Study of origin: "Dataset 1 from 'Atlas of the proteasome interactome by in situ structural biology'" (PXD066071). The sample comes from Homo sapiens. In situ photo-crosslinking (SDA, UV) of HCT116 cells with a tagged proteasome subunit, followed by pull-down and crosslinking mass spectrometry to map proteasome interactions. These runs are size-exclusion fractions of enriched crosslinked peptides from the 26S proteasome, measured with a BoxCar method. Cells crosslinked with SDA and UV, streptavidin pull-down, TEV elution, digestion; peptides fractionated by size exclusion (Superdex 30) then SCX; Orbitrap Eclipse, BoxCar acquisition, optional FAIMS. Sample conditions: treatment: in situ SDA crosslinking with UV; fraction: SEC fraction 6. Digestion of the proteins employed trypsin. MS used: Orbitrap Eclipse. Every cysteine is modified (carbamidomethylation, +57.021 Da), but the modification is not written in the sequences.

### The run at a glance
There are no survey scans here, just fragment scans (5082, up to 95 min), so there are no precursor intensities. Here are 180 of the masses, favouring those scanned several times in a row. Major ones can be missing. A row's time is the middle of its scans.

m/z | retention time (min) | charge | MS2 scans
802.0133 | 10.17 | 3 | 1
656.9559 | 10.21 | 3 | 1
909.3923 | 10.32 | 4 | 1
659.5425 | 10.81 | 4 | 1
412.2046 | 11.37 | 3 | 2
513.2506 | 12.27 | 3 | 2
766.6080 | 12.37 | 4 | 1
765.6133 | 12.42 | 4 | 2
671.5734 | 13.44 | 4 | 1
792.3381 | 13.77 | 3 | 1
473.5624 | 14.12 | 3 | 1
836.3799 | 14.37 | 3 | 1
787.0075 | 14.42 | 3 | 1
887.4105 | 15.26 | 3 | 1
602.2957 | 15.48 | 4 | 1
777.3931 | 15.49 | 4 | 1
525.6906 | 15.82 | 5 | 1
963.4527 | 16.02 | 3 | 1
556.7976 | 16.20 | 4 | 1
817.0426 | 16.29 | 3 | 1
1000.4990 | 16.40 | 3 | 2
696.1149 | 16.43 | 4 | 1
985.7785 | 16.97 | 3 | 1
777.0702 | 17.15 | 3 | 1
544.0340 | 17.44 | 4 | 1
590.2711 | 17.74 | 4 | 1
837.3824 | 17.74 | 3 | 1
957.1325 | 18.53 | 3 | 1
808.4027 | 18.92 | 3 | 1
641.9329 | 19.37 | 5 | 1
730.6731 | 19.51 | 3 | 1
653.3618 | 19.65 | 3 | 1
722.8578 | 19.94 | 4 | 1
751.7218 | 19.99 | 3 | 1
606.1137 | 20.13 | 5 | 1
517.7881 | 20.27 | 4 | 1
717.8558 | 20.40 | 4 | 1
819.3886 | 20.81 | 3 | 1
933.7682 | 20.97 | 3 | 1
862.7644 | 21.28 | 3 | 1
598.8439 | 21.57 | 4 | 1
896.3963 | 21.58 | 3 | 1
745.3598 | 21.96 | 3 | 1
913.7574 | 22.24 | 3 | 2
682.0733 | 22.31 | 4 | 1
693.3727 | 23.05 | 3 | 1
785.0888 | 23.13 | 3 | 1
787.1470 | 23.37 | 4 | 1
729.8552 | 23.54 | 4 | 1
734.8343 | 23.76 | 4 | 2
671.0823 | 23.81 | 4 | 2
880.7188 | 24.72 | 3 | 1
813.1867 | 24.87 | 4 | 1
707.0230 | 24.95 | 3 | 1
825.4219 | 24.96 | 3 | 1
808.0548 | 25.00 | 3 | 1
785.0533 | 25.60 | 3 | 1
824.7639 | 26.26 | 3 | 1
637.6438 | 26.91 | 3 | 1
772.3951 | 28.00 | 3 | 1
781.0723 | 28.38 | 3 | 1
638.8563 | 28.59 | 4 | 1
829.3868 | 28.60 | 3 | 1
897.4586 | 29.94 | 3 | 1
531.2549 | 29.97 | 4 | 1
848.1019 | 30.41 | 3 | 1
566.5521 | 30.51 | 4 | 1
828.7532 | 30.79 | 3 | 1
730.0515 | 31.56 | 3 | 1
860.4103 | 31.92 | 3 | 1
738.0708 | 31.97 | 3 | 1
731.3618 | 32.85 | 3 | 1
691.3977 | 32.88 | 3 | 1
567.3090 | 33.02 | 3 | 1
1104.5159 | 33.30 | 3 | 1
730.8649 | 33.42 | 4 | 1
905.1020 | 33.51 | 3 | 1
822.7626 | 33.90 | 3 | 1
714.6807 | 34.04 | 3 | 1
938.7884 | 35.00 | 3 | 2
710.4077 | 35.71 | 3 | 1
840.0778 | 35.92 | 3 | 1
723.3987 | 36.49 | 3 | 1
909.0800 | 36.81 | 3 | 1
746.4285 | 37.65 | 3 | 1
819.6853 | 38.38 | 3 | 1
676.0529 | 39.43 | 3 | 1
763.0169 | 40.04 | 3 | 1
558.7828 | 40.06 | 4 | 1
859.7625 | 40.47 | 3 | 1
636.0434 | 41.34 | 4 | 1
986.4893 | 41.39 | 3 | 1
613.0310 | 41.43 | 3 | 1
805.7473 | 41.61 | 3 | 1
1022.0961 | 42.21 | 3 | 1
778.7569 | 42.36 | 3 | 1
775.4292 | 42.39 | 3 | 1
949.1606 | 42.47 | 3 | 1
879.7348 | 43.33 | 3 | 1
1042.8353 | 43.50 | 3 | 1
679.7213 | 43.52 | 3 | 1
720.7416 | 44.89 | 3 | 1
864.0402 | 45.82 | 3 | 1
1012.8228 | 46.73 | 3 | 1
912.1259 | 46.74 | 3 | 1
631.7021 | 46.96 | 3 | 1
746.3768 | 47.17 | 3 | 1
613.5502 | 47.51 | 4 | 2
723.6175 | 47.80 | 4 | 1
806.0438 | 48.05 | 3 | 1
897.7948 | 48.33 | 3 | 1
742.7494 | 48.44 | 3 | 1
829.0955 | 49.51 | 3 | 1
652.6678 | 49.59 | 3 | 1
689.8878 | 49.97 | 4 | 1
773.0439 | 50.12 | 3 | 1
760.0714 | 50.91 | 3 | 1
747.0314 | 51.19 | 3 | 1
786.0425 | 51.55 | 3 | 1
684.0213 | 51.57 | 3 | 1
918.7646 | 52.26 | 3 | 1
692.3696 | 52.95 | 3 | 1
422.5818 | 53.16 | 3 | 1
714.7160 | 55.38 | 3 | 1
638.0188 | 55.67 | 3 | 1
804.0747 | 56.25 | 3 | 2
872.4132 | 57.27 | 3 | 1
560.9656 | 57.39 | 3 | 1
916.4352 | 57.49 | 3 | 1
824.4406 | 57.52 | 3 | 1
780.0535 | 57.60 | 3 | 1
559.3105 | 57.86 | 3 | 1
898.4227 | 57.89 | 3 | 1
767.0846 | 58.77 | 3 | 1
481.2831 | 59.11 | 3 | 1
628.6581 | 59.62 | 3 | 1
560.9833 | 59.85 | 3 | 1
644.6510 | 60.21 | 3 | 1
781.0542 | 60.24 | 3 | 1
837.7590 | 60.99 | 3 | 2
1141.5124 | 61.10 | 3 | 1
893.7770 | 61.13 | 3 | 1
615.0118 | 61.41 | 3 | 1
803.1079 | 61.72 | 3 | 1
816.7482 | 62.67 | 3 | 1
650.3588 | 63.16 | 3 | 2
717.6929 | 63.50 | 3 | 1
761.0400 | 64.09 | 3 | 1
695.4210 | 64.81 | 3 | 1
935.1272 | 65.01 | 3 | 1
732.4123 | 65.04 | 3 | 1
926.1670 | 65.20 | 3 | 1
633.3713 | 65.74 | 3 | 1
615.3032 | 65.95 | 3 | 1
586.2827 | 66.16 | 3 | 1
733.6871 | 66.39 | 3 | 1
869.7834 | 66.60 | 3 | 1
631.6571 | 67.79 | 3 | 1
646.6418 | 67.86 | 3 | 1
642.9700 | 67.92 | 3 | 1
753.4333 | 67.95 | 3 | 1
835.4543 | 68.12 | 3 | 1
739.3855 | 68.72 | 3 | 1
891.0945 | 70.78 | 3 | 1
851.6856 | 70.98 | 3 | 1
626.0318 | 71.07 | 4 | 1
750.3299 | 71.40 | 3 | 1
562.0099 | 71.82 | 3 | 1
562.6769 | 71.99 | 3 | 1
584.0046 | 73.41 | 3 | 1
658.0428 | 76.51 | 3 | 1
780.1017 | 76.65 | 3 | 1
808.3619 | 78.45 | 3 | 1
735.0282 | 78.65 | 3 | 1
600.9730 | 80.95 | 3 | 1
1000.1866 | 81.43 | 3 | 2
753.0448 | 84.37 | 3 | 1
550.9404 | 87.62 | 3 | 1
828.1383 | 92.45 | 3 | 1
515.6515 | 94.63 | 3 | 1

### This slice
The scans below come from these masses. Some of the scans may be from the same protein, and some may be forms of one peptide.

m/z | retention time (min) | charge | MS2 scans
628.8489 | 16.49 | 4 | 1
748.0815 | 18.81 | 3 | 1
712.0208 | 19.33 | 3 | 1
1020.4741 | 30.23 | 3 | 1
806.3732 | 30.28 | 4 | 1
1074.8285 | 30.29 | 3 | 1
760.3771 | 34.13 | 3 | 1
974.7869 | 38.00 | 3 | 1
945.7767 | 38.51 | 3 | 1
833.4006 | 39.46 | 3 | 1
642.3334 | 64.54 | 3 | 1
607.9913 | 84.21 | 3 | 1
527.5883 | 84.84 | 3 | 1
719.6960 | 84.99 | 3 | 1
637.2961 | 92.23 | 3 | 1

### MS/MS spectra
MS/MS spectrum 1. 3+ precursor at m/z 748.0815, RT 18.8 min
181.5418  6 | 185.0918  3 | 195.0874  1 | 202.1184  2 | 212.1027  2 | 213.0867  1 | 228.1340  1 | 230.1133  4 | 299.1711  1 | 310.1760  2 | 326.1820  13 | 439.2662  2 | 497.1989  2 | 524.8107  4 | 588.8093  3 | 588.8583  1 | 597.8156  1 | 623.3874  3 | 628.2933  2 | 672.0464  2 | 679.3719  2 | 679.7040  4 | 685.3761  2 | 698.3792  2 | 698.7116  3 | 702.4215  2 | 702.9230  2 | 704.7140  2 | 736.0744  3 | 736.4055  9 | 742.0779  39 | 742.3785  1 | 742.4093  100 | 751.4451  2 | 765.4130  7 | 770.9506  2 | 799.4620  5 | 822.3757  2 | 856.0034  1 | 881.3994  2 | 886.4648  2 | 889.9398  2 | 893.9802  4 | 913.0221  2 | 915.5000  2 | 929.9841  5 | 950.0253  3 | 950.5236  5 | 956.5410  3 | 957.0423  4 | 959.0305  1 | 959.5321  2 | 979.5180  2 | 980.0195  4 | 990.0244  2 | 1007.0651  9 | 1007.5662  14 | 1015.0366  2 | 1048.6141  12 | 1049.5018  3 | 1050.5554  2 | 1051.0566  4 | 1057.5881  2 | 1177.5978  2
Proposed sequence: QTTSNLGHLNKPSIQALIHGL [0.99]
Source protein: 26S proteasome non-ATPase regulatory subunit 14 (PSMD14, O00487)
Fragment assignments: {"y3": 326.18, "y4": 439.27, "y6": 623.39, "y7": 751.45, "y10": 1048.61, "y10^2": 524.81, "y11^2": 588.86, "y13^2": 702.42, "y14^2": 770.95, "y15^2": 799.46, "y16^2": 856.00, "y17^2": 913.02, "y18^2": 956.54, "y19^2": 1007.07, "y20^2": 1057.59, "b2": 230.11, "b11^2": 597.82, "b18^2": 959.03, "b2-H2O": 212.10, "b2-NH3": 213.09, "b6-NH3": 628.29, "b8-NH3": 822.38, "b10-NH3": 1049.50, "b11-NH3": 1177.60, "b11-H2O^2": 588.81, "b17-NH3^2": 893.98, "b18-H2O^2": 950.03, "b18-NH3^2": 950.52, "a2": 202.12, "parent-H2O^3": 742.08, "parent-NH3^3": 742.41, "int(PS)": 185.09, "int(GH)": 195.09, "int(NL)": 228.13, "y13^2 13C": 702.92, "y18^2 13C": 957.04, "b18^2 13C": 959.53, "y19^2 13C": 1007.57}

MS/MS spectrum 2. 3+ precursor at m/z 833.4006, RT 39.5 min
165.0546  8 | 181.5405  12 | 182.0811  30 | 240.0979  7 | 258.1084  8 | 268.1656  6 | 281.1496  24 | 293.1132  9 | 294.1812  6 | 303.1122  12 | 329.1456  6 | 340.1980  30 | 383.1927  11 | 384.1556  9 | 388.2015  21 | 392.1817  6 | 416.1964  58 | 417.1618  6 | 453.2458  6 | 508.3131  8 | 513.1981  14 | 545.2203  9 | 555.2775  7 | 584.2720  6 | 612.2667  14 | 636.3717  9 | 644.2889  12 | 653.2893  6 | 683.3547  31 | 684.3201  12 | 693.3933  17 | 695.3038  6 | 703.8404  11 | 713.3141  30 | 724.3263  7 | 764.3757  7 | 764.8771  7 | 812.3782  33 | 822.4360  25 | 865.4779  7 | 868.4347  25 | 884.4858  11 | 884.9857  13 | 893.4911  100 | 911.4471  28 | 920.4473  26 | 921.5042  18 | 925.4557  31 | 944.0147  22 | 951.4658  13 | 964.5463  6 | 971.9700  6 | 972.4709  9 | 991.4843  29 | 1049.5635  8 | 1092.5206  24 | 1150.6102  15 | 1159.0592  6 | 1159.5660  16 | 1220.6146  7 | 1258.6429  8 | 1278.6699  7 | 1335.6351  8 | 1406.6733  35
Proposed sequence: LGGGMPGLGQGPPTDAPAVDTAEQVY [0.90]
Source protein: 26S proteasome non-ATPase regulatory subunit 14 (PSMD14, O00487)
Fragment assignments: {"y1": 182.08, "y2": 281.15, "y10": 1092.52, "b5": 416.20, "b8": 683.35, "b10": 868.43, "b11": 925.46, "b14": 1220.61, "b15": 1335.64, "b16": 1406.67, "y3-NH3": 392.18, "a5": 388.20, "int(PGL)": 268.17, "int(GGGM)": 303.11, "int(AEQ)": 329.15, "int(PAVD)": 383.19, "int(DTAE)": 417.16, "int(PGLGQ)": 453.25, "int(PAVDTA)": 555.28}

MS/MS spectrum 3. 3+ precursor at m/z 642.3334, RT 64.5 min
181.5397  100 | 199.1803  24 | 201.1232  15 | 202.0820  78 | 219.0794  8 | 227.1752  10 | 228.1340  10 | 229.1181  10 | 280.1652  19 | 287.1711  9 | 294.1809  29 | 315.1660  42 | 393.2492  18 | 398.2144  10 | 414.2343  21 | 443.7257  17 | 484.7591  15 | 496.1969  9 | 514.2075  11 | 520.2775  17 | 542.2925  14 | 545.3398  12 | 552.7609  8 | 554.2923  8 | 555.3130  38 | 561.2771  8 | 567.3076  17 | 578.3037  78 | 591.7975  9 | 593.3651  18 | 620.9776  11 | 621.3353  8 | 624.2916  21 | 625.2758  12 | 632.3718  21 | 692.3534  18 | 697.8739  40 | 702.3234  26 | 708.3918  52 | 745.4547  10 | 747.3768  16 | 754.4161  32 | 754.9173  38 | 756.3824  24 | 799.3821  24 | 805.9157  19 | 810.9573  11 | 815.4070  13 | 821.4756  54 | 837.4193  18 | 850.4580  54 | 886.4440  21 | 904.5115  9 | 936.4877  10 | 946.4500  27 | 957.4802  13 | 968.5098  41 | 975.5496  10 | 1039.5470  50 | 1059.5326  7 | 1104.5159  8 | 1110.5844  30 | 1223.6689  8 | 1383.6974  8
Proposed sequence: SNIVQCLAAM[+15.9949]LDTVVFK [0.99]
Source protein: 26S proteasome non-ATPase regulatory subunit 14 (PSMD14, O00487)
Fragment assignments: {"y2": 294.18, "y3": 393.25, "y5": 593.37, "y6": 708.39, "y7": 821.48, "y8": 968.51, "y8^2": 484.76, "y9": 1039.55, "y9^2": 520.28, "y10": 1110.58, "y11": 1223.67, "y12": 1383.70, "y12^2": 692.35, "y13^2": 756.38, "y14^2": 805.92, "b2": 202.08, "b3": 315.17, "b4": 414.23, "b5": 542.29, "b6": 702.32, "b7": 815.41, "b8": 886.44, "b9": 957.48, "b10": 1104.52, "y8-CH4SO": 904.51, "y9-CH4SO": 975.55, "y13-H2O^2": 747.38, "a3": 287.17, "int(TV)": 201.12, "int(AM[+15.9949])": 219.08, "int(NI)": 228.13, "int(LD)": 229.12}

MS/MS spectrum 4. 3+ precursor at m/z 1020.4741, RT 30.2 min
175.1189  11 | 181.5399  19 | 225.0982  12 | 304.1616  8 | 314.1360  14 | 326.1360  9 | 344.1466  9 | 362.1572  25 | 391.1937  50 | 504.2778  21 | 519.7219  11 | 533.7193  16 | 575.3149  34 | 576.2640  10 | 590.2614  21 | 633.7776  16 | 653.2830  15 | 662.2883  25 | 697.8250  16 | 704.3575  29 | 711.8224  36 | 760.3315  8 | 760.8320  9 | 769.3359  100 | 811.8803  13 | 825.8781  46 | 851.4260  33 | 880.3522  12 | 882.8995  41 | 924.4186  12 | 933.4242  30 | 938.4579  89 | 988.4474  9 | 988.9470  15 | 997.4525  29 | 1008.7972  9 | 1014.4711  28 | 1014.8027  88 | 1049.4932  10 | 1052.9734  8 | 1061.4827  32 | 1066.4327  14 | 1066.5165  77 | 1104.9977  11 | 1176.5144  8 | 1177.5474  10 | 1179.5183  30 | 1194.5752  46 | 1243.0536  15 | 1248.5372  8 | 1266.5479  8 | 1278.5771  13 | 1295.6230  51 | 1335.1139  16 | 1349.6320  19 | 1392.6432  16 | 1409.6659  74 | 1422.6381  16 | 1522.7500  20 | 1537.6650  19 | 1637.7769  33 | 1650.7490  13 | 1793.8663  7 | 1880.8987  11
Proposed sequence: HSHPGFGCWLSGVDINTQQSFEALSER [0.99]
Source protein: 26S proteasome non-ATPase regulatory subunit 14 (PSMD14, O00487)
Fragment assignments: {"y1": 175.12, "y2": 304.16, "y3": 391.19, "y4": 504.28, "y5": 575.31, "y6": 704.36, "y7": 851.43, "y8": 938.46, "y9": 1066.52, "y10": 1194.58, "y11": 1295.62, "y12": 1409.67, "y13": 1522.75, "y14": 1637.78, "y16": 1793.87, "y17": 1880.90, "y24^2": 1349.63, "b2": 225.10, "b3": 362.16, "b8": 880.35, "b9": 1066.43, "b9^2": 533.72, "b10": 1179.52, "b10^2": 590.26, "b11": 1266.55, "b11^2": 633.78, "b12^2": 662.29, "b13": 1422.64, "b13^2": 711.82, "b14": 1537.67, "b14^2": 769.34, "b15": 1650.75, "b15^2": 825.88, "b16^2": 882.90, "b17^2": 933.42, "b18^2": 997.45, "b19^2": 1061.48, "b20^2": 1105.00, "b22^2": 1243.05, "b23^2": 1278.58, "b24^2": 1335.11, "y9-NH3": 1049.49, "y10-NH3": 1177.55, "y12-NH3": 1392.64, "b3-H2O": 344.15, "b11-H2O": 1248.54, "b12-H2O^2": 653.28, "b14-H2O^2": 760.33, "b17-H2O^2": 924.42, "b18-H2O^2": 988.45, "b18-NH3^2": 988.95, "b19-NH3^2": 1052.97, "parent-H2O^3": 1014.47, "parent-NH3^3": 1014.80, "b14-H2O^2 13C": 760.83}

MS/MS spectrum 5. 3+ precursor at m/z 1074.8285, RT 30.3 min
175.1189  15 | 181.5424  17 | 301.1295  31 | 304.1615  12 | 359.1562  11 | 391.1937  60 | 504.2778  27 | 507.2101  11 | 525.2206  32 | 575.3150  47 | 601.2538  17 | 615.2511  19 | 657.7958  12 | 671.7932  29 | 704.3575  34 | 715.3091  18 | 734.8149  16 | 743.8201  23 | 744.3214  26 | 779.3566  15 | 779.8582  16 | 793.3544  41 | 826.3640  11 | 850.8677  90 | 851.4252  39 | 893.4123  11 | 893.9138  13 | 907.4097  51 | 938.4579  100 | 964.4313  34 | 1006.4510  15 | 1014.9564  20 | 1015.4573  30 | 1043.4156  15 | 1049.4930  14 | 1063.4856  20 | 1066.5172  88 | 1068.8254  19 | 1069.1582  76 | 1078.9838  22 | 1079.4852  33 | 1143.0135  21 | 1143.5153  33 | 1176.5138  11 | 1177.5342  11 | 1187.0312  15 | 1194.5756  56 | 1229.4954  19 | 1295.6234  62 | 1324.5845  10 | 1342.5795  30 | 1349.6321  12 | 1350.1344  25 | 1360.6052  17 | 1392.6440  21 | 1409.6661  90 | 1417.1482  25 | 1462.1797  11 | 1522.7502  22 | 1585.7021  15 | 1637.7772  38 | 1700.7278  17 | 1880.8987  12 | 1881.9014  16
Against scan 4, this peptide measures about 163.06 Da heavier. Recurring here: scan 4's y9, y10, y11, y12, y13, y14, y17 and y24^2. Shifted by that mass, divided by the ion's charge: that scan's b3 to 525.22 (b4 here), b8 to 1043.42 (b9 here), b9 to 1229.50 (b10 here), b9^2 to 615.25 (b10^2 here), b10 to 1342.58 (b11 here).
Proposed sequence: YHSHPGFGCWLSGVDINTQQSFEALSER [0.99]
Source protein: 26S proteasome non-ATPase regulatory subunit 14 (PSMD14, O00487)
Fragment assignments: {"y1": 175.12, "y2": 304.16, "y3": 391.19, "y4": 504.28, "y5": 575.32, "y6": 704.36, "y7": 851.43, "y8": 938.46, "y9": 1066.52, "y10": 1194.58, "y11": 1295.62, "y12": 1409.67, "y13": 1522.75, "y14": 1637.78, "y17": 1880.90, "y24^2": 1349.63, "b2": 301.13, "b4": 525.22, "b7": 826.36, "b9": 1043.42, "b10": 1229.50, "b10^2": 615.25, "b11": 1342.58, "b11^2": 671.79, "b12^2": 715.31, "b13^2": 743.82, "b14": 1585.70, "b14^2": 793.35, "b15": 1700.73, "b15^2": 850.87, "b16^2": 907.41, "b17^2": 964.43, "b18^2": 1014.96, "b19^2": 1078.98, "b20^2": 1143.01, "b23^2": 1324.58, "y9-NH3": 1049.49, "y12-NH3": 1392.64, "b4-H2O": 507.21, "b13-H2O^2": 734.81, "b18-NH3^2": 1006.45, "parent-H2O^3": 1068.83, "parent-NH3^3": 1069.16, "int(SGVD)": 359.16, "b13^2 13C": 744.32, "b18^2 13C": 1015.46, "b19^2 13C": 1079.49, "b20^2 13C": 1143.52, "y24^2 13C": 1350.13, "y17 13C": 1881.90}

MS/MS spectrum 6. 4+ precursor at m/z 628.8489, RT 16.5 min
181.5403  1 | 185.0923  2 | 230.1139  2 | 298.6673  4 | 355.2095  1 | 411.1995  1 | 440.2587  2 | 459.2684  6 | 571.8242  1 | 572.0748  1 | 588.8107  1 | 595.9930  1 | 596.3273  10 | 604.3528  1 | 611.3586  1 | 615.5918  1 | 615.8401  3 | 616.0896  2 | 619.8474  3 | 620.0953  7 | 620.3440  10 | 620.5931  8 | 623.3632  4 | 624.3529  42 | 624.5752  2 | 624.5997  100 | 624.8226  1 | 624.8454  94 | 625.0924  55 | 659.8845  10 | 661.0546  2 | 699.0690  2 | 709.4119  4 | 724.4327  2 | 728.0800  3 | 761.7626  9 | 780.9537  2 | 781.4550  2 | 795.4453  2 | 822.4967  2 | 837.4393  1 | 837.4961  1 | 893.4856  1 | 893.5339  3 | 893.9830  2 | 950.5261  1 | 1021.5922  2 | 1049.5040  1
Compared with scan 1, the neutral mass is about 270.14 Da heavier. Recurring here: scan 1's b2. Shifted by that mass, divided by the ion's charge: scan 1's y3 to 596.33 (y5 here), y4 to 709.41 (y6 here), y6 to 893.53 (y8 here), y7 to 1021.59 (y9 here), y10^2 to 659.88 (y12^2 here).
Proposed sequence: QTTSNLGHLNKPSIQALIHGLNR [0.99]
Source protein: 26S proteasome non-ATPase regulatory subunit 14 (PSMD14, O00487)
Fragment assignments: {"y4": 459.27, "y5": 596.33, "y5^2": 298.67, "y6": 709.41, "y6^2": 355.21, "y7": 822.50, "y8": 893.53, "y9": 1021.59, "y11^2": 611.36, "y12^2": 659.88, "y12^3": 440.26, "y14^2": 780.95, "y15^2": 837.50, "y16^3": 604.35, "y17^3": 623.36, "y18^3": 661.05, "y19^3": 699.07, "y20^3": 728.08, "y21^3": 761.76, "y22^3": 795.45, "b2": 230.11, "b8-H2O^2": 411.20, "b10-NH3": 1049.50, "b11-H2O^2": 588.81, "b16-NH3^2": 837.44, "b17-H2O^2": 893.49, "b17-NH3^2": 893.98, "b18-NH3^2": 950.53, "parent-H2O^4": 624.35, "parent-NH3^4": 624.60, "int(PS)": 185.09, "parent-NH3^4 13C": 624.85, "parent-NH3^4 13C2": 625.09, "y14^2 13C": 781.46}

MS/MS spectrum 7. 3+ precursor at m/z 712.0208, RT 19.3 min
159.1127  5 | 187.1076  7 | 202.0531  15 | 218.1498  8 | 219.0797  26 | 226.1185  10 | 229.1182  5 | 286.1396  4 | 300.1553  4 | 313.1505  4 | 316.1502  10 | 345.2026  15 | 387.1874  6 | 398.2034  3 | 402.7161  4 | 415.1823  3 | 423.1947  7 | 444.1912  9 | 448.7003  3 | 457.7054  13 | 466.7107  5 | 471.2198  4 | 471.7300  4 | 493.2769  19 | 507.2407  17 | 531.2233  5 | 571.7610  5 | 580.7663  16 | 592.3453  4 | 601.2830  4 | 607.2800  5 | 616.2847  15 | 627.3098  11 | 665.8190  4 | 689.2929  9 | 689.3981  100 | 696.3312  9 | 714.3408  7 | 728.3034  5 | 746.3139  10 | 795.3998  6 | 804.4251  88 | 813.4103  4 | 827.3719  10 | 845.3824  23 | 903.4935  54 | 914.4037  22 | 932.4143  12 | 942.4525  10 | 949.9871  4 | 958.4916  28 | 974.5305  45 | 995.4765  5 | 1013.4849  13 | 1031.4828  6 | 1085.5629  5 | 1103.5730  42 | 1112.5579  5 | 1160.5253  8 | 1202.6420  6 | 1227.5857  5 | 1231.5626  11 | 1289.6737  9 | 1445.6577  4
Proposed sequence: AM[+15.9949]PQSGTGVSVEAVDPVFQAK [0.99]
Source protein: 26S proteasome non-ATPase regulatory subunit 14 (PSMD14, O00487)
Fragment assignments: {"y2": 218.15, "y4": 493.28, "y5": 592.35, "y6": 689.40, "y6^2": 345.20, "y7": 804.43, "y7^2": 402.72, "y8": 903.49, "y9": 974.53, "y10": 1103.57, "y11": 1202.64, "y12": 1289.67, "y19^2": 958.49, "b2": 219.08, "b4": 444.19, "b5": 531.22, "b7": 689.29, "b8": 746.31, "b9": 845.38, "b10": 932.41, "b11": 1031.48, "b12": 1160.53, "b13": 1231.56, "b15": 1445.66, "y10-H2O": 1085.56, "y19-NH3^2": 949.99, "b8-H2O": 728.30, "b9-H2O": 827.37, "b10-H2O": 914.40, "int(VS-CO)": 159.11, "int(VS)": 187.11, "int(PQ)": 226.12, "int(VE)": 229.12, "int(AVD)": 286.14, "int(VEA)": 300.16, "int(PQS)": 313.15, "int(SVE)": 316.15, "int(SVEA)": 387.19, "int(EAVD)": 415.18, "int(PQSGT)": 471.22}

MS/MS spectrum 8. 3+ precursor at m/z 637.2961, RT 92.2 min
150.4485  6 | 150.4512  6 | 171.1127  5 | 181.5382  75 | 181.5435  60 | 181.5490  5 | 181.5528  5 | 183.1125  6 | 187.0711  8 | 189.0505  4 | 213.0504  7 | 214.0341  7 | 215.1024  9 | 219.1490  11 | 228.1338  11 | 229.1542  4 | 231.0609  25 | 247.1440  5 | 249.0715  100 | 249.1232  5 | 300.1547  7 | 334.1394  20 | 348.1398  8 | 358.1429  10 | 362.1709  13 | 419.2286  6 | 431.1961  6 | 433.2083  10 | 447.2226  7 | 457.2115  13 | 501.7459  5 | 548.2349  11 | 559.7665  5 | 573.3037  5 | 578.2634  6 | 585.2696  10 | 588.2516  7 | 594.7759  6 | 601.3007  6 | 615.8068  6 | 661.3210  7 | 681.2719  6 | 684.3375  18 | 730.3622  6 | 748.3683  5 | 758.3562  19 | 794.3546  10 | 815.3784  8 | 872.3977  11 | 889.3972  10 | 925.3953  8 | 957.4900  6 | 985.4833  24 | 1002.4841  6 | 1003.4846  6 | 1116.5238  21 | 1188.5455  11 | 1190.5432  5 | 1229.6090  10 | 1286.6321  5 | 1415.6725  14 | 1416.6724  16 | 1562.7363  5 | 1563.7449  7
Proposed sequence: AGVPMEVMGLMLGEFVDD [0.99]
Source protein: 26S proteasome non-ATPase regulatory subunit 14 (PSMD14, O00487)
Fragment assignments: {"y2": 249.07, "y3": 348.14, "y6": 681.27, "y7": 794.35, "y8": 925.40, "b3": 228.13, "b6": 585.27, "b7": 684.34, "b8": 815.38, "b9": 872.40, "b10": 985.48, "b11": 1116.52, "b12": 1229.61, "b13": 1286.63, "b14": 1415.67, "b15": 1562.74, "y2-H2O": 231.06, "a10": 957.49, "int(LGE)": 300.15, "int(GEF)": 334.14, "int(PME)": 358.14, "int(FVD)": 362.17, "int(MLGE)": 431.20, "int(GEFV)": 433.21, "int(LGEF)": 447.22, "int(VPME)": 457.21, "int(PMEVM)": 588.25, "b14 13C": 1416.67, "b15 13C": 1563.74}

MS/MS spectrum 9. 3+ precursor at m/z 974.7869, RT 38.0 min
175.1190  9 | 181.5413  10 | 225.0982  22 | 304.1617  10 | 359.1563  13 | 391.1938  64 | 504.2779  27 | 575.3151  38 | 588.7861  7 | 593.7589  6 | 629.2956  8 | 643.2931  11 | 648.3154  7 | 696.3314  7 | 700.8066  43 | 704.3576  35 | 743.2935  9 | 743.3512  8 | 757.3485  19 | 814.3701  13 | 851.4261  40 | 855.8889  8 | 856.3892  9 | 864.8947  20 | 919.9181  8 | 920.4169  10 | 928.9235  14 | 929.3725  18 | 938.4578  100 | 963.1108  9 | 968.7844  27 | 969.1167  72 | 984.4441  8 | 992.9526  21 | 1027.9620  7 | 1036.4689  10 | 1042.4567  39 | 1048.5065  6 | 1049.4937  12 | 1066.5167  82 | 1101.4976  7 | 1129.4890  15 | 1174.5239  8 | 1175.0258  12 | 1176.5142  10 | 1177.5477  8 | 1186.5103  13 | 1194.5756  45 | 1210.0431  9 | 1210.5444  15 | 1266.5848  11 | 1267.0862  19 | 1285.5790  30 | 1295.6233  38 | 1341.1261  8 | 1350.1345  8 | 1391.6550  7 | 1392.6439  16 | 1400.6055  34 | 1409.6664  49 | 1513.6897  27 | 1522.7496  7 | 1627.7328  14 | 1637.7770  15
Compared with scan 4, this peptide measures about 137.06 Da lighter. Recurring here: that scan's y7, y8, y9, y10, y11, y12, y13 and y14. Shifted by that mass: scan 4's b3 to 225.10 (b2 here), b8 to 743.29 (b7 here), b9 to 929.37 (b8 here), b10 to 1042.46 (b9 here), b11 to 1129.49 (b10 here).
Proposed sequence: SHPGFGCWLSGVDINTQQSFEALSER [0.99]
Source protein: 26S proteasome non-ATPase regulatory subunit 14 (PSMD14, O00487)
Fragment assignments: {"y1": 175.12, "y2": 304.16, "y3": 391.19, "y4": 504.28, "y5": 575.32, "y6": 704.36, "y7": 851.43, "y8": 938.46, "y9": 1066.52, "y10": 1194.58, "y11": 1295.62, "y11^2": 648.32, "y12": 1409.67, "y13": 1522.75, "y14": 1637.78, "b2": 225.10, "b7": 743.29, "b8": 929.37, "b9": 1042.46, "b10": 1129.49, "b11": 1186.51, "b11^2": 593.76, "b12": 1285.58, "b12^2": 643.29, "b13": 1400.61, "b13^2": 700.81, "b14": 1513.69, "b14^2": 757.35, "b15": 1627.73, "b15^2": 814.37, "b16^2": 864.89, "b17^2": 928.92, "b18^2": 992.95, "b19^2": 1036.47, "b21^2": 1174.52, "b22^2": 1210.04, "b23^2": 1266.58, "y9-H2O": 1048.51, "y9-NH3": 1049.49, "y10-NH3": 1177.55, "y10-H2O^2": 588.79, "y12-H2O": 1391.66, "y12-NH3": 1392.64, "y12-H2O^2": 696.33, "y24-NH3^2": 1341.13, "b16-H2O^2": 855.89, "b17-H2O^2": 919.92, "b17-NH3^2": 920.42, "b18-NH3^2": 984.44, "b19-NH3^2": 1027.96, "b20-NH3^2": 1101.50, "parent-H2O^3": 968.78, "parent-NH3^3": 969.12, "int(SGVD)": 359.16, "b16-H2O^2 13C": 856.39, "b21^2 13C": 1175.03, "b22^2 13C": 1210.54, "b23^2 13C": 1267.09}

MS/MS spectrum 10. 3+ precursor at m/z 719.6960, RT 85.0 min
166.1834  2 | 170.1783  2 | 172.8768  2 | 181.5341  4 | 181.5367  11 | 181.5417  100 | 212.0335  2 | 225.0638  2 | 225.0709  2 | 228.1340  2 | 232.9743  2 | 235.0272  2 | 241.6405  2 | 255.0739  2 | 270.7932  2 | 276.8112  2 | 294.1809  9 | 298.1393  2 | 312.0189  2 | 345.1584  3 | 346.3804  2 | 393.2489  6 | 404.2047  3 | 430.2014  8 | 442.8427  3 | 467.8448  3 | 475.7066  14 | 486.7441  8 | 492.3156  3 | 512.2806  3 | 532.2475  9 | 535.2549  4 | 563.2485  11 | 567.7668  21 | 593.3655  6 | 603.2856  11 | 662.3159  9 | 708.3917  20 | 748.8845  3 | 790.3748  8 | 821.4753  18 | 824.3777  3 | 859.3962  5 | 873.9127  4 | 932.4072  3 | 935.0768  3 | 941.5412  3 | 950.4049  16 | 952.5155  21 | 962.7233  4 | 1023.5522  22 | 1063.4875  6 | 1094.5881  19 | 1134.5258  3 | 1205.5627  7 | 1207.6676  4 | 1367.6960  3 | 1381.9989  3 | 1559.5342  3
Compared with scan 3, the neutral mass is about 232.09 Da heavier. Recurring here: scan 3's y2, y3, y5, y6 and y7.
Proposed sequence: M[+15.9949]TSNIVQCLAAMLDTVVFK [0.99]
Source protein: 26S proteasome non-ATPase regulatory subunit 14 (PSMD14, O00487)
Fragment assignments: {"y2": 294.18, "y3": 393.25, "y4": 492.32, "y5": 593.37, "y6": 708.39, "y7": 821.48, "y8": 952.52, "y9": 1023.55, "y9^2": 512.28, "y10": 1094.59, "y11": 1207.67, "y12": 1367.70, "b5": 563.25, "b6": 662.32, "b7": 790.37, "b8": 950.40, "b9": 1063.49, "b10": 1134.53, "b11": 1205.56, "a5": 535.25, "int(NI)": 228.13, "int(CLA)": 345.16}

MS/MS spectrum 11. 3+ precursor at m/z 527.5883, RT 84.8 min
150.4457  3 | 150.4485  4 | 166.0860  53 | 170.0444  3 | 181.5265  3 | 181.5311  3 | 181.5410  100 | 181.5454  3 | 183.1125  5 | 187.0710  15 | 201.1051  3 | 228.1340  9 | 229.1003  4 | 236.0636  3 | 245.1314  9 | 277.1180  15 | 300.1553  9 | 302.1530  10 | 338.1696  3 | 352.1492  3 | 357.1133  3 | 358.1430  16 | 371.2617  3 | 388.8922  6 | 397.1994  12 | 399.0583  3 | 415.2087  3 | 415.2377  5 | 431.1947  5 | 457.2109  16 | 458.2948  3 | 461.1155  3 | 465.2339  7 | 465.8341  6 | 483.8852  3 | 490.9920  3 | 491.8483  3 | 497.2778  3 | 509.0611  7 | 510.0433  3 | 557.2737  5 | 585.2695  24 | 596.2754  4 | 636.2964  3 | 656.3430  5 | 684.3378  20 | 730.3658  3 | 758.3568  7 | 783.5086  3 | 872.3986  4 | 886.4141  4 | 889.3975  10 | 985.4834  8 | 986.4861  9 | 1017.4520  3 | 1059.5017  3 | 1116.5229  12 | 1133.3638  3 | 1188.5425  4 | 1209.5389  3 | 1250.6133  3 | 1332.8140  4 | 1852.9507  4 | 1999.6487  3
Compared with scan 8, this peptide measures about 329.12 Da lighter. Recurring here: that scan's b3, b6, b7, b9, b10 and b11. Moved by the same mass: scan 8's y6 to 352.15 (y3 here), y7 to 465.23 (y4 here), y8 to 596.28 (y5 here).
Proposed sequence: AGVPMEVMGLMLGEF [0.99]
Source protein: 26S proteasome non-ATPase regulatory subunit 14 (PSMD14, O00487)
Fragment assignments: {"y1": 166.09, "y3": 352.15, "y4": 465.23, "y5": 596.28, "b3": 228.13, "b6": 585.27, "b7": 684.34, "b9": 872.40, "b10": 985.48, "b11": 1116.52, "y2-H2O": 277.12, "a6": 557.27, "a7": 656.34, "int(LGE)": 300.16, "int(MGL)": 302.15, "int(PME)": 358.14, "int(GLML)": 415.24, "int(MLGE)": 431.19, "int(VPME)": 457.21, "b10 13C": 986.49}

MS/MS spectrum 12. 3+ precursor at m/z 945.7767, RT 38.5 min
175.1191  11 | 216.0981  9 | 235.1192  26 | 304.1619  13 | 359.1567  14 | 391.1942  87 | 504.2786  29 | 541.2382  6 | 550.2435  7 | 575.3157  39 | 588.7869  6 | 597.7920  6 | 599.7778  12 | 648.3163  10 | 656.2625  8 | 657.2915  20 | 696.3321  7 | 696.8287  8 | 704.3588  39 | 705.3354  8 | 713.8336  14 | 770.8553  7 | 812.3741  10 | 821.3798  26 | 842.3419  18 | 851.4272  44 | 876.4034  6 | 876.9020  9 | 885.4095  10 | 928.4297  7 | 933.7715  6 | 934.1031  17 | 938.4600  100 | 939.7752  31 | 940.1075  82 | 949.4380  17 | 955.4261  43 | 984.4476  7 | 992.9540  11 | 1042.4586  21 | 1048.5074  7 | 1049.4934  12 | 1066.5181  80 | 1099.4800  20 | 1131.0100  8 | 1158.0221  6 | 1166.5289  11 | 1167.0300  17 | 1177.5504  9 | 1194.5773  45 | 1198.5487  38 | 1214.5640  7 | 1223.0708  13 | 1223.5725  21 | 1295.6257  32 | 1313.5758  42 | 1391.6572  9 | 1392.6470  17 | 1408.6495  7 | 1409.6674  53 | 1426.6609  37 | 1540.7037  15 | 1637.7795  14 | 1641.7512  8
Relative to scan 9, this peptide measures about 87.03 Da lighter. Recurring here: that scan's y7, y8, y9, y10, y11, y11^2, y12 and y14. Shifted by that mass: that scan's b7 to 656.26 (b6 here), b8 to 842.34 (b7 here), b9 to 955.43 (b8 here), b10 to 1042.46 (b9 here), b11 to 1099.48 (b10 here).
Proposed sequence: HPGFGCWLSGVDINTQQSFEALSER [0.99]
Source protein: 26S proteasome non-ATPase regulatory subunit 14 (PSMD14, O00487)
Fragment assignments: {"y1": 175.12, "y2": 304.16, "y3": 391.19, "y4": 504.28, "y5": 575.32, "y6": 704.36, "y7": 851.43, "y8": 938.46, "y9": 1066.52, "y10": 1194.58, "y10^2": 597.79, "y11": 1295.63, "y11^2": 648.32, "y12": 1409.67, "y12^2": 705.34, "y14": 1637.78, "b2": 235.12, "b6": 656.26, "b7": 842.34, "b8": 955.43, "b9": 1042.46, "b10": 1099.48, "b10^2": 550.24, "b11": 1198.55, "b11^2": 599.78, "b12": 1313.58, "b12^2": 657.29, "b13": 1426.66, "b13^2": 713.83, "b14": 1540.70, "b14^2": 770.86, "b15": 1641.75, "b15^2": 821.38, "b16^2": 885.41, "b17^2": 949.44, "b18^2": 992.95, "b20^2": 1131.01, "b21^2": 1166.53, "b22^2": 1223.07, "y9-H2O": 1048.51, "y9-NH3": 1049.49, "y10-NH3": 1177.55, "y10-H2O^2": 588.79, "y12-H2O": 1391.66, "y12-NH3": 1392.65, "y12-H2O^2": 696.33, "y12-NH3^2": 696.83, "b10-H2O^2": 541.24, "b13-H2O": 1408.65, "b15-H2O^2": 812.37, "b16-H2O^2": 876.40, "b16-NH3^2": 876.90, "b18-NH3^2": 984.45, "b21-NH3^2": 1158.02, "b22-NH3^2": 1214.56, "parent-H2O^3": 939.78, "parent-NH3^3": 940.11, "int(NT)": 216.10, "int(SGVD)": 359.16, "b21^2 13C": 1167.03, "b22^2 13C": 1223.57}

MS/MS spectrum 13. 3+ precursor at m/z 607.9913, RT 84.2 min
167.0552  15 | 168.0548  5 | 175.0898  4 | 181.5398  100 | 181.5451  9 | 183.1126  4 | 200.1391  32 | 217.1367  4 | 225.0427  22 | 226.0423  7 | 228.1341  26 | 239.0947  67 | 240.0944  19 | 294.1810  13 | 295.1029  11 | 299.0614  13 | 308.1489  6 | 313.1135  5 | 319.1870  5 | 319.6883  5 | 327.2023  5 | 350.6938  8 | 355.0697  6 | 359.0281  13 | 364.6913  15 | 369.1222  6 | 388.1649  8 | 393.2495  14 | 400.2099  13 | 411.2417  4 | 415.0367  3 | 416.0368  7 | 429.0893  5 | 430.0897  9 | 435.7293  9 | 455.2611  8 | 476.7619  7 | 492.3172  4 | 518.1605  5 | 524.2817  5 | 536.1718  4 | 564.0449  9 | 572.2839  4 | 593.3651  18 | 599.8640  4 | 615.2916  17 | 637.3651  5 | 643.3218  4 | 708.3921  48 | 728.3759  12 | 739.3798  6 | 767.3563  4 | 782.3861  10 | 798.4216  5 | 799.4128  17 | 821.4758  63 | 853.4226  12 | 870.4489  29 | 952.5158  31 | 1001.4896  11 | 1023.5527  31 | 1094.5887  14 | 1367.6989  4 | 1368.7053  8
Relative to scan 3, this peptide measures about 103.03 Da lighter. Recurring here: scan 3's y2, y3, y5, y6 and y7. Shifted by that mass: that scan's b10 to 1001.49 (b9 here).
Proposed sequence: NIVQCLAAMLDTVVFK [0.99]
Source protein: 26S proteasome non-ATPase regulatory subunit 14 (PSMD14, O00487)
Fragment assignments: {"y2": 294.18, "y3": 393.25, "y4": 492.32, "y5": 593.37, "y6": 708.39, "y7": 821.48, "y7^2": 411.24, "y8": 952.52, "y8^2": 476.76, "y9": 1023.55, "y10": 1094.59, "y12": 1367.70, "b2": 228.13, "b3": 327.20, "b4": 455.26, "b5": 615.29, "b6": 728.38, "b7": 799.41, "b8": 870.45, "b9": 1001.49, "y13-H2O^2": 739.38, "b7-NH3": 782.39, "b8-NH3": 853.42, "a2": 200.14, "int(VQC)": 388.16}

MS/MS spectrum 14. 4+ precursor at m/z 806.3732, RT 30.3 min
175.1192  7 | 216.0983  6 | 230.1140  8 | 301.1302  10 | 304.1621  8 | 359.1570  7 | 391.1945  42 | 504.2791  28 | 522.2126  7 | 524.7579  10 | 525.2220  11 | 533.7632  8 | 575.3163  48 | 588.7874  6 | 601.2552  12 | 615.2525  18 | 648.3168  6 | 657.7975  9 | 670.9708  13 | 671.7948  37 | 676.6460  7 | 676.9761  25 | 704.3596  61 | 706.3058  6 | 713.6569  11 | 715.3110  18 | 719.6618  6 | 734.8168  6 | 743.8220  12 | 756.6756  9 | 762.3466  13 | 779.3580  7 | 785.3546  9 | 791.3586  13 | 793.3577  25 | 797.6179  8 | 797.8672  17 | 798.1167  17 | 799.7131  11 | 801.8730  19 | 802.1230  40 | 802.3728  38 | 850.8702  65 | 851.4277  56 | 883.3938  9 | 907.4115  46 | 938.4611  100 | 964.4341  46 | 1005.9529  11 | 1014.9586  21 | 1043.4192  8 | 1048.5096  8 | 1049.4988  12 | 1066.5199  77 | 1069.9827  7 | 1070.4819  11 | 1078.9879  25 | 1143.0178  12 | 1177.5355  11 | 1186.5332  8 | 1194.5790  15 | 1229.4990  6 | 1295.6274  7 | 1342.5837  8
Same neutral mass as scan 5, at another charge and at about the same time. Shared peaks include scan 5's y4, y5, y6, y7, y8, y9, y10 and y11.
Proposed sequence: YHSHPGFGCWLSGVDINTQQSFEALSER [0.99]
Source protein: 26S proteasome non-ATPase regulatory subunit 14 (PSMD14, O00487)
Fragment assignments: {"y1": 175.12, "y2": 304.16, "y3": 391.19, "y4": 504.28, "y5": 575.32, "y6": 704.36, "y7": 851.43, "y8": 938.46, "y9": 1066.52, "y9^2": 533.76, "y10": 1194.58, "y11": 1295.63, "y11^2": 648.32, "b2": 301.13, "b4": 525.22, "b8": 883.39, "b9": 1043.42, "b9^2": 522.21, "b10": 1229.50, "b10^2": 615.25, "b11": 1342.58, "b11^2": 671.79, "b12^2": 715.31, "b13^2": 743.82, "b14^2": 793.36, "b15^2": 850.87, "b16^2": 907.41, "b17^2": 964.43, "b18^2": 1014.96, "b18^3": 676.98, "b19^2": 1078.99, "b19^3": 719.66, "b20^2": 1143.02, "b20^3": 762.35, "b21^2": 1186.53, "b21^3": 791.36, "y9-H2O": 1048.51, "y9-NH3": 1049.50, "y9-H2O^2": 524.76, "y10-H2O^2": 588.79, "b12-H2O^2": 706.31, "b13-H2O^2": 734.82, "b18-H2O^2": 1005.95, "b19-H2O^2": 1069.98, "b19-NH3^2": 1070.48, "parent-H2O^4": 801.87, "parent-NH3^4": 802.12, "int(NT)": 216.10, "int(TQ)": 230.11, "int(SGVD)": 359.16, "parent-NH3^4 13C": 802.37}

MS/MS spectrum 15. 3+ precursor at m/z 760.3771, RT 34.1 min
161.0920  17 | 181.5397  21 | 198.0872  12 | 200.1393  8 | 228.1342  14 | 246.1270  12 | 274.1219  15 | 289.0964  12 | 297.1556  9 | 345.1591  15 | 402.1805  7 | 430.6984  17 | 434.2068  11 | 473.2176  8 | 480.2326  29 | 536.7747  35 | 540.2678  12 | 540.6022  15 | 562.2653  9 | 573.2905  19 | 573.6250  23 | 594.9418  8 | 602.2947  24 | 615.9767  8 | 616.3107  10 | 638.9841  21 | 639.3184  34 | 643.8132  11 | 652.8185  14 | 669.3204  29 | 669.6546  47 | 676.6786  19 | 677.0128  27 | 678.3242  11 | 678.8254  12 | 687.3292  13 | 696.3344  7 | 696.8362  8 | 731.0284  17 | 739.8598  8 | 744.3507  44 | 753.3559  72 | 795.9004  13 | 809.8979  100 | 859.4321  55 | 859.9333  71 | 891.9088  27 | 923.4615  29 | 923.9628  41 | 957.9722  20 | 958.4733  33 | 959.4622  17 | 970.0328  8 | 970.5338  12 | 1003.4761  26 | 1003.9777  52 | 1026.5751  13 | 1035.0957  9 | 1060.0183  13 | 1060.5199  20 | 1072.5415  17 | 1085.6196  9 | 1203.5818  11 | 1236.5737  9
Proposed sequence: HLEEHVDVLMTSNIVQCLAA [0.99]
Source protein: 26S proteasome non-ATPase regulatory subunit 14 (PSMD14, O00487)
Fragment assignments: {"y2": 161.09, "y4": 434.21, "y5": 562.27, "b7^2": 430.70, "b8": 959.46, "b8^2": 480.23, "b9": 1072.54, "b9^2": 536.77, "b10": 1203.58, "b10^2": 602.29, "b11^2": 652.82, "b12^2": 696.33, "b13^2": 753.36, "b14^2": 809.90, "b15^2": 859.43, "b16^2": 923.46, "b17^2": 1003.48, "b18^2": 1060.02, "y9-NH3": 958.47, "b11-H2O^2": 643.81, "b12-H2O^2": 687.33, "b13-H2O^2": 744.35, "int(NI-CO)": 200.14, "int(NI)": 228.13, "int(CL-CO)": 246.13, "int(CL)": 274.12, "int(QC)": 289.10, "int(CLA)": 345.16, "int(QCL)": 402.18, "int(QCLA)": 473.22, "b12^2 13C": 696.84, "b15^2 13C": 859.93, "b16^2 13C": 923.96, "b17^2 13C": 1003.98, "b18^2 13C": 1060.52}

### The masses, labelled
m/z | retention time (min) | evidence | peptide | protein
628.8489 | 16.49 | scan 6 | QTTSNLGHLNKPSIQALIHGLNR | PSMD14
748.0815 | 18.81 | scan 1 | QTTSNLGHLNKPSIQALIHGL | PSMD14
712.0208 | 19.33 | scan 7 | AM[+15.9949]PQSGTGVSVEAVDPVFQAK | PSMD14
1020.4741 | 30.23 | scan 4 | HSHPGFGCWLSGVDINTQQSFEALSER | PSMD14
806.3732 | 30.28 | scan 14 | YHSHPGFGCWLSGVDINTQQSFEALSER | PSMD14
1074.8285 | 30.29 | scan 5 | YHSHPGFGCWLSGVDINTQQSFEALSER | PSMD14
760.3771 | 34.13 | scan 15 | HLEEHVDVLMTSNIVQCLAA | PSMD14
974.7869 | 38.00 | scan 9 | SHPGFGCWLSGVDINTQQSFEALSER | PSMD14
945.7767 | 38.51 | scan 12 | HPGFGCWLSGVDINTQQSFEALSER | PSMD14
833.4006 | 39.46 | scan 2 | LGGGMPGLGQGPPTDAPAVDTAEQVY | PSMD14
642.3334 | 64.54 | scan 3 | SNIVQCLAAM[+15.9949]LDTVVFK | PSMD14
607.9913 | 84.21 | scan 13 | NIVQCLAAMLDTVVFK | PSMD14
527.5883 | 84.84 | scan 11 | AGVPMEVMGLMLGEF | PSMD14
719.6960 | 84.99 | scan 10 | M[+15.9949]TSNIVQCLAAMLDTVVFK | PSMD14
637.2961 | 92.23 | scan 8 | AGVPMEVMGLMLGEFVDD | PSMD14

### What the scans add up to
- Scans 1, 2, 3, 4, 5, 6, 7, 8, 9, 10, 11, 12, 13, 14 and 15: 14 peptides of 26S proteasome non-ATPase regulatory subunit 14 (PSMD14, O00487). These scans cover residues 7-32, 47-64, 74-94, 112-139, 176-198 and 283-310 of its 310 residues.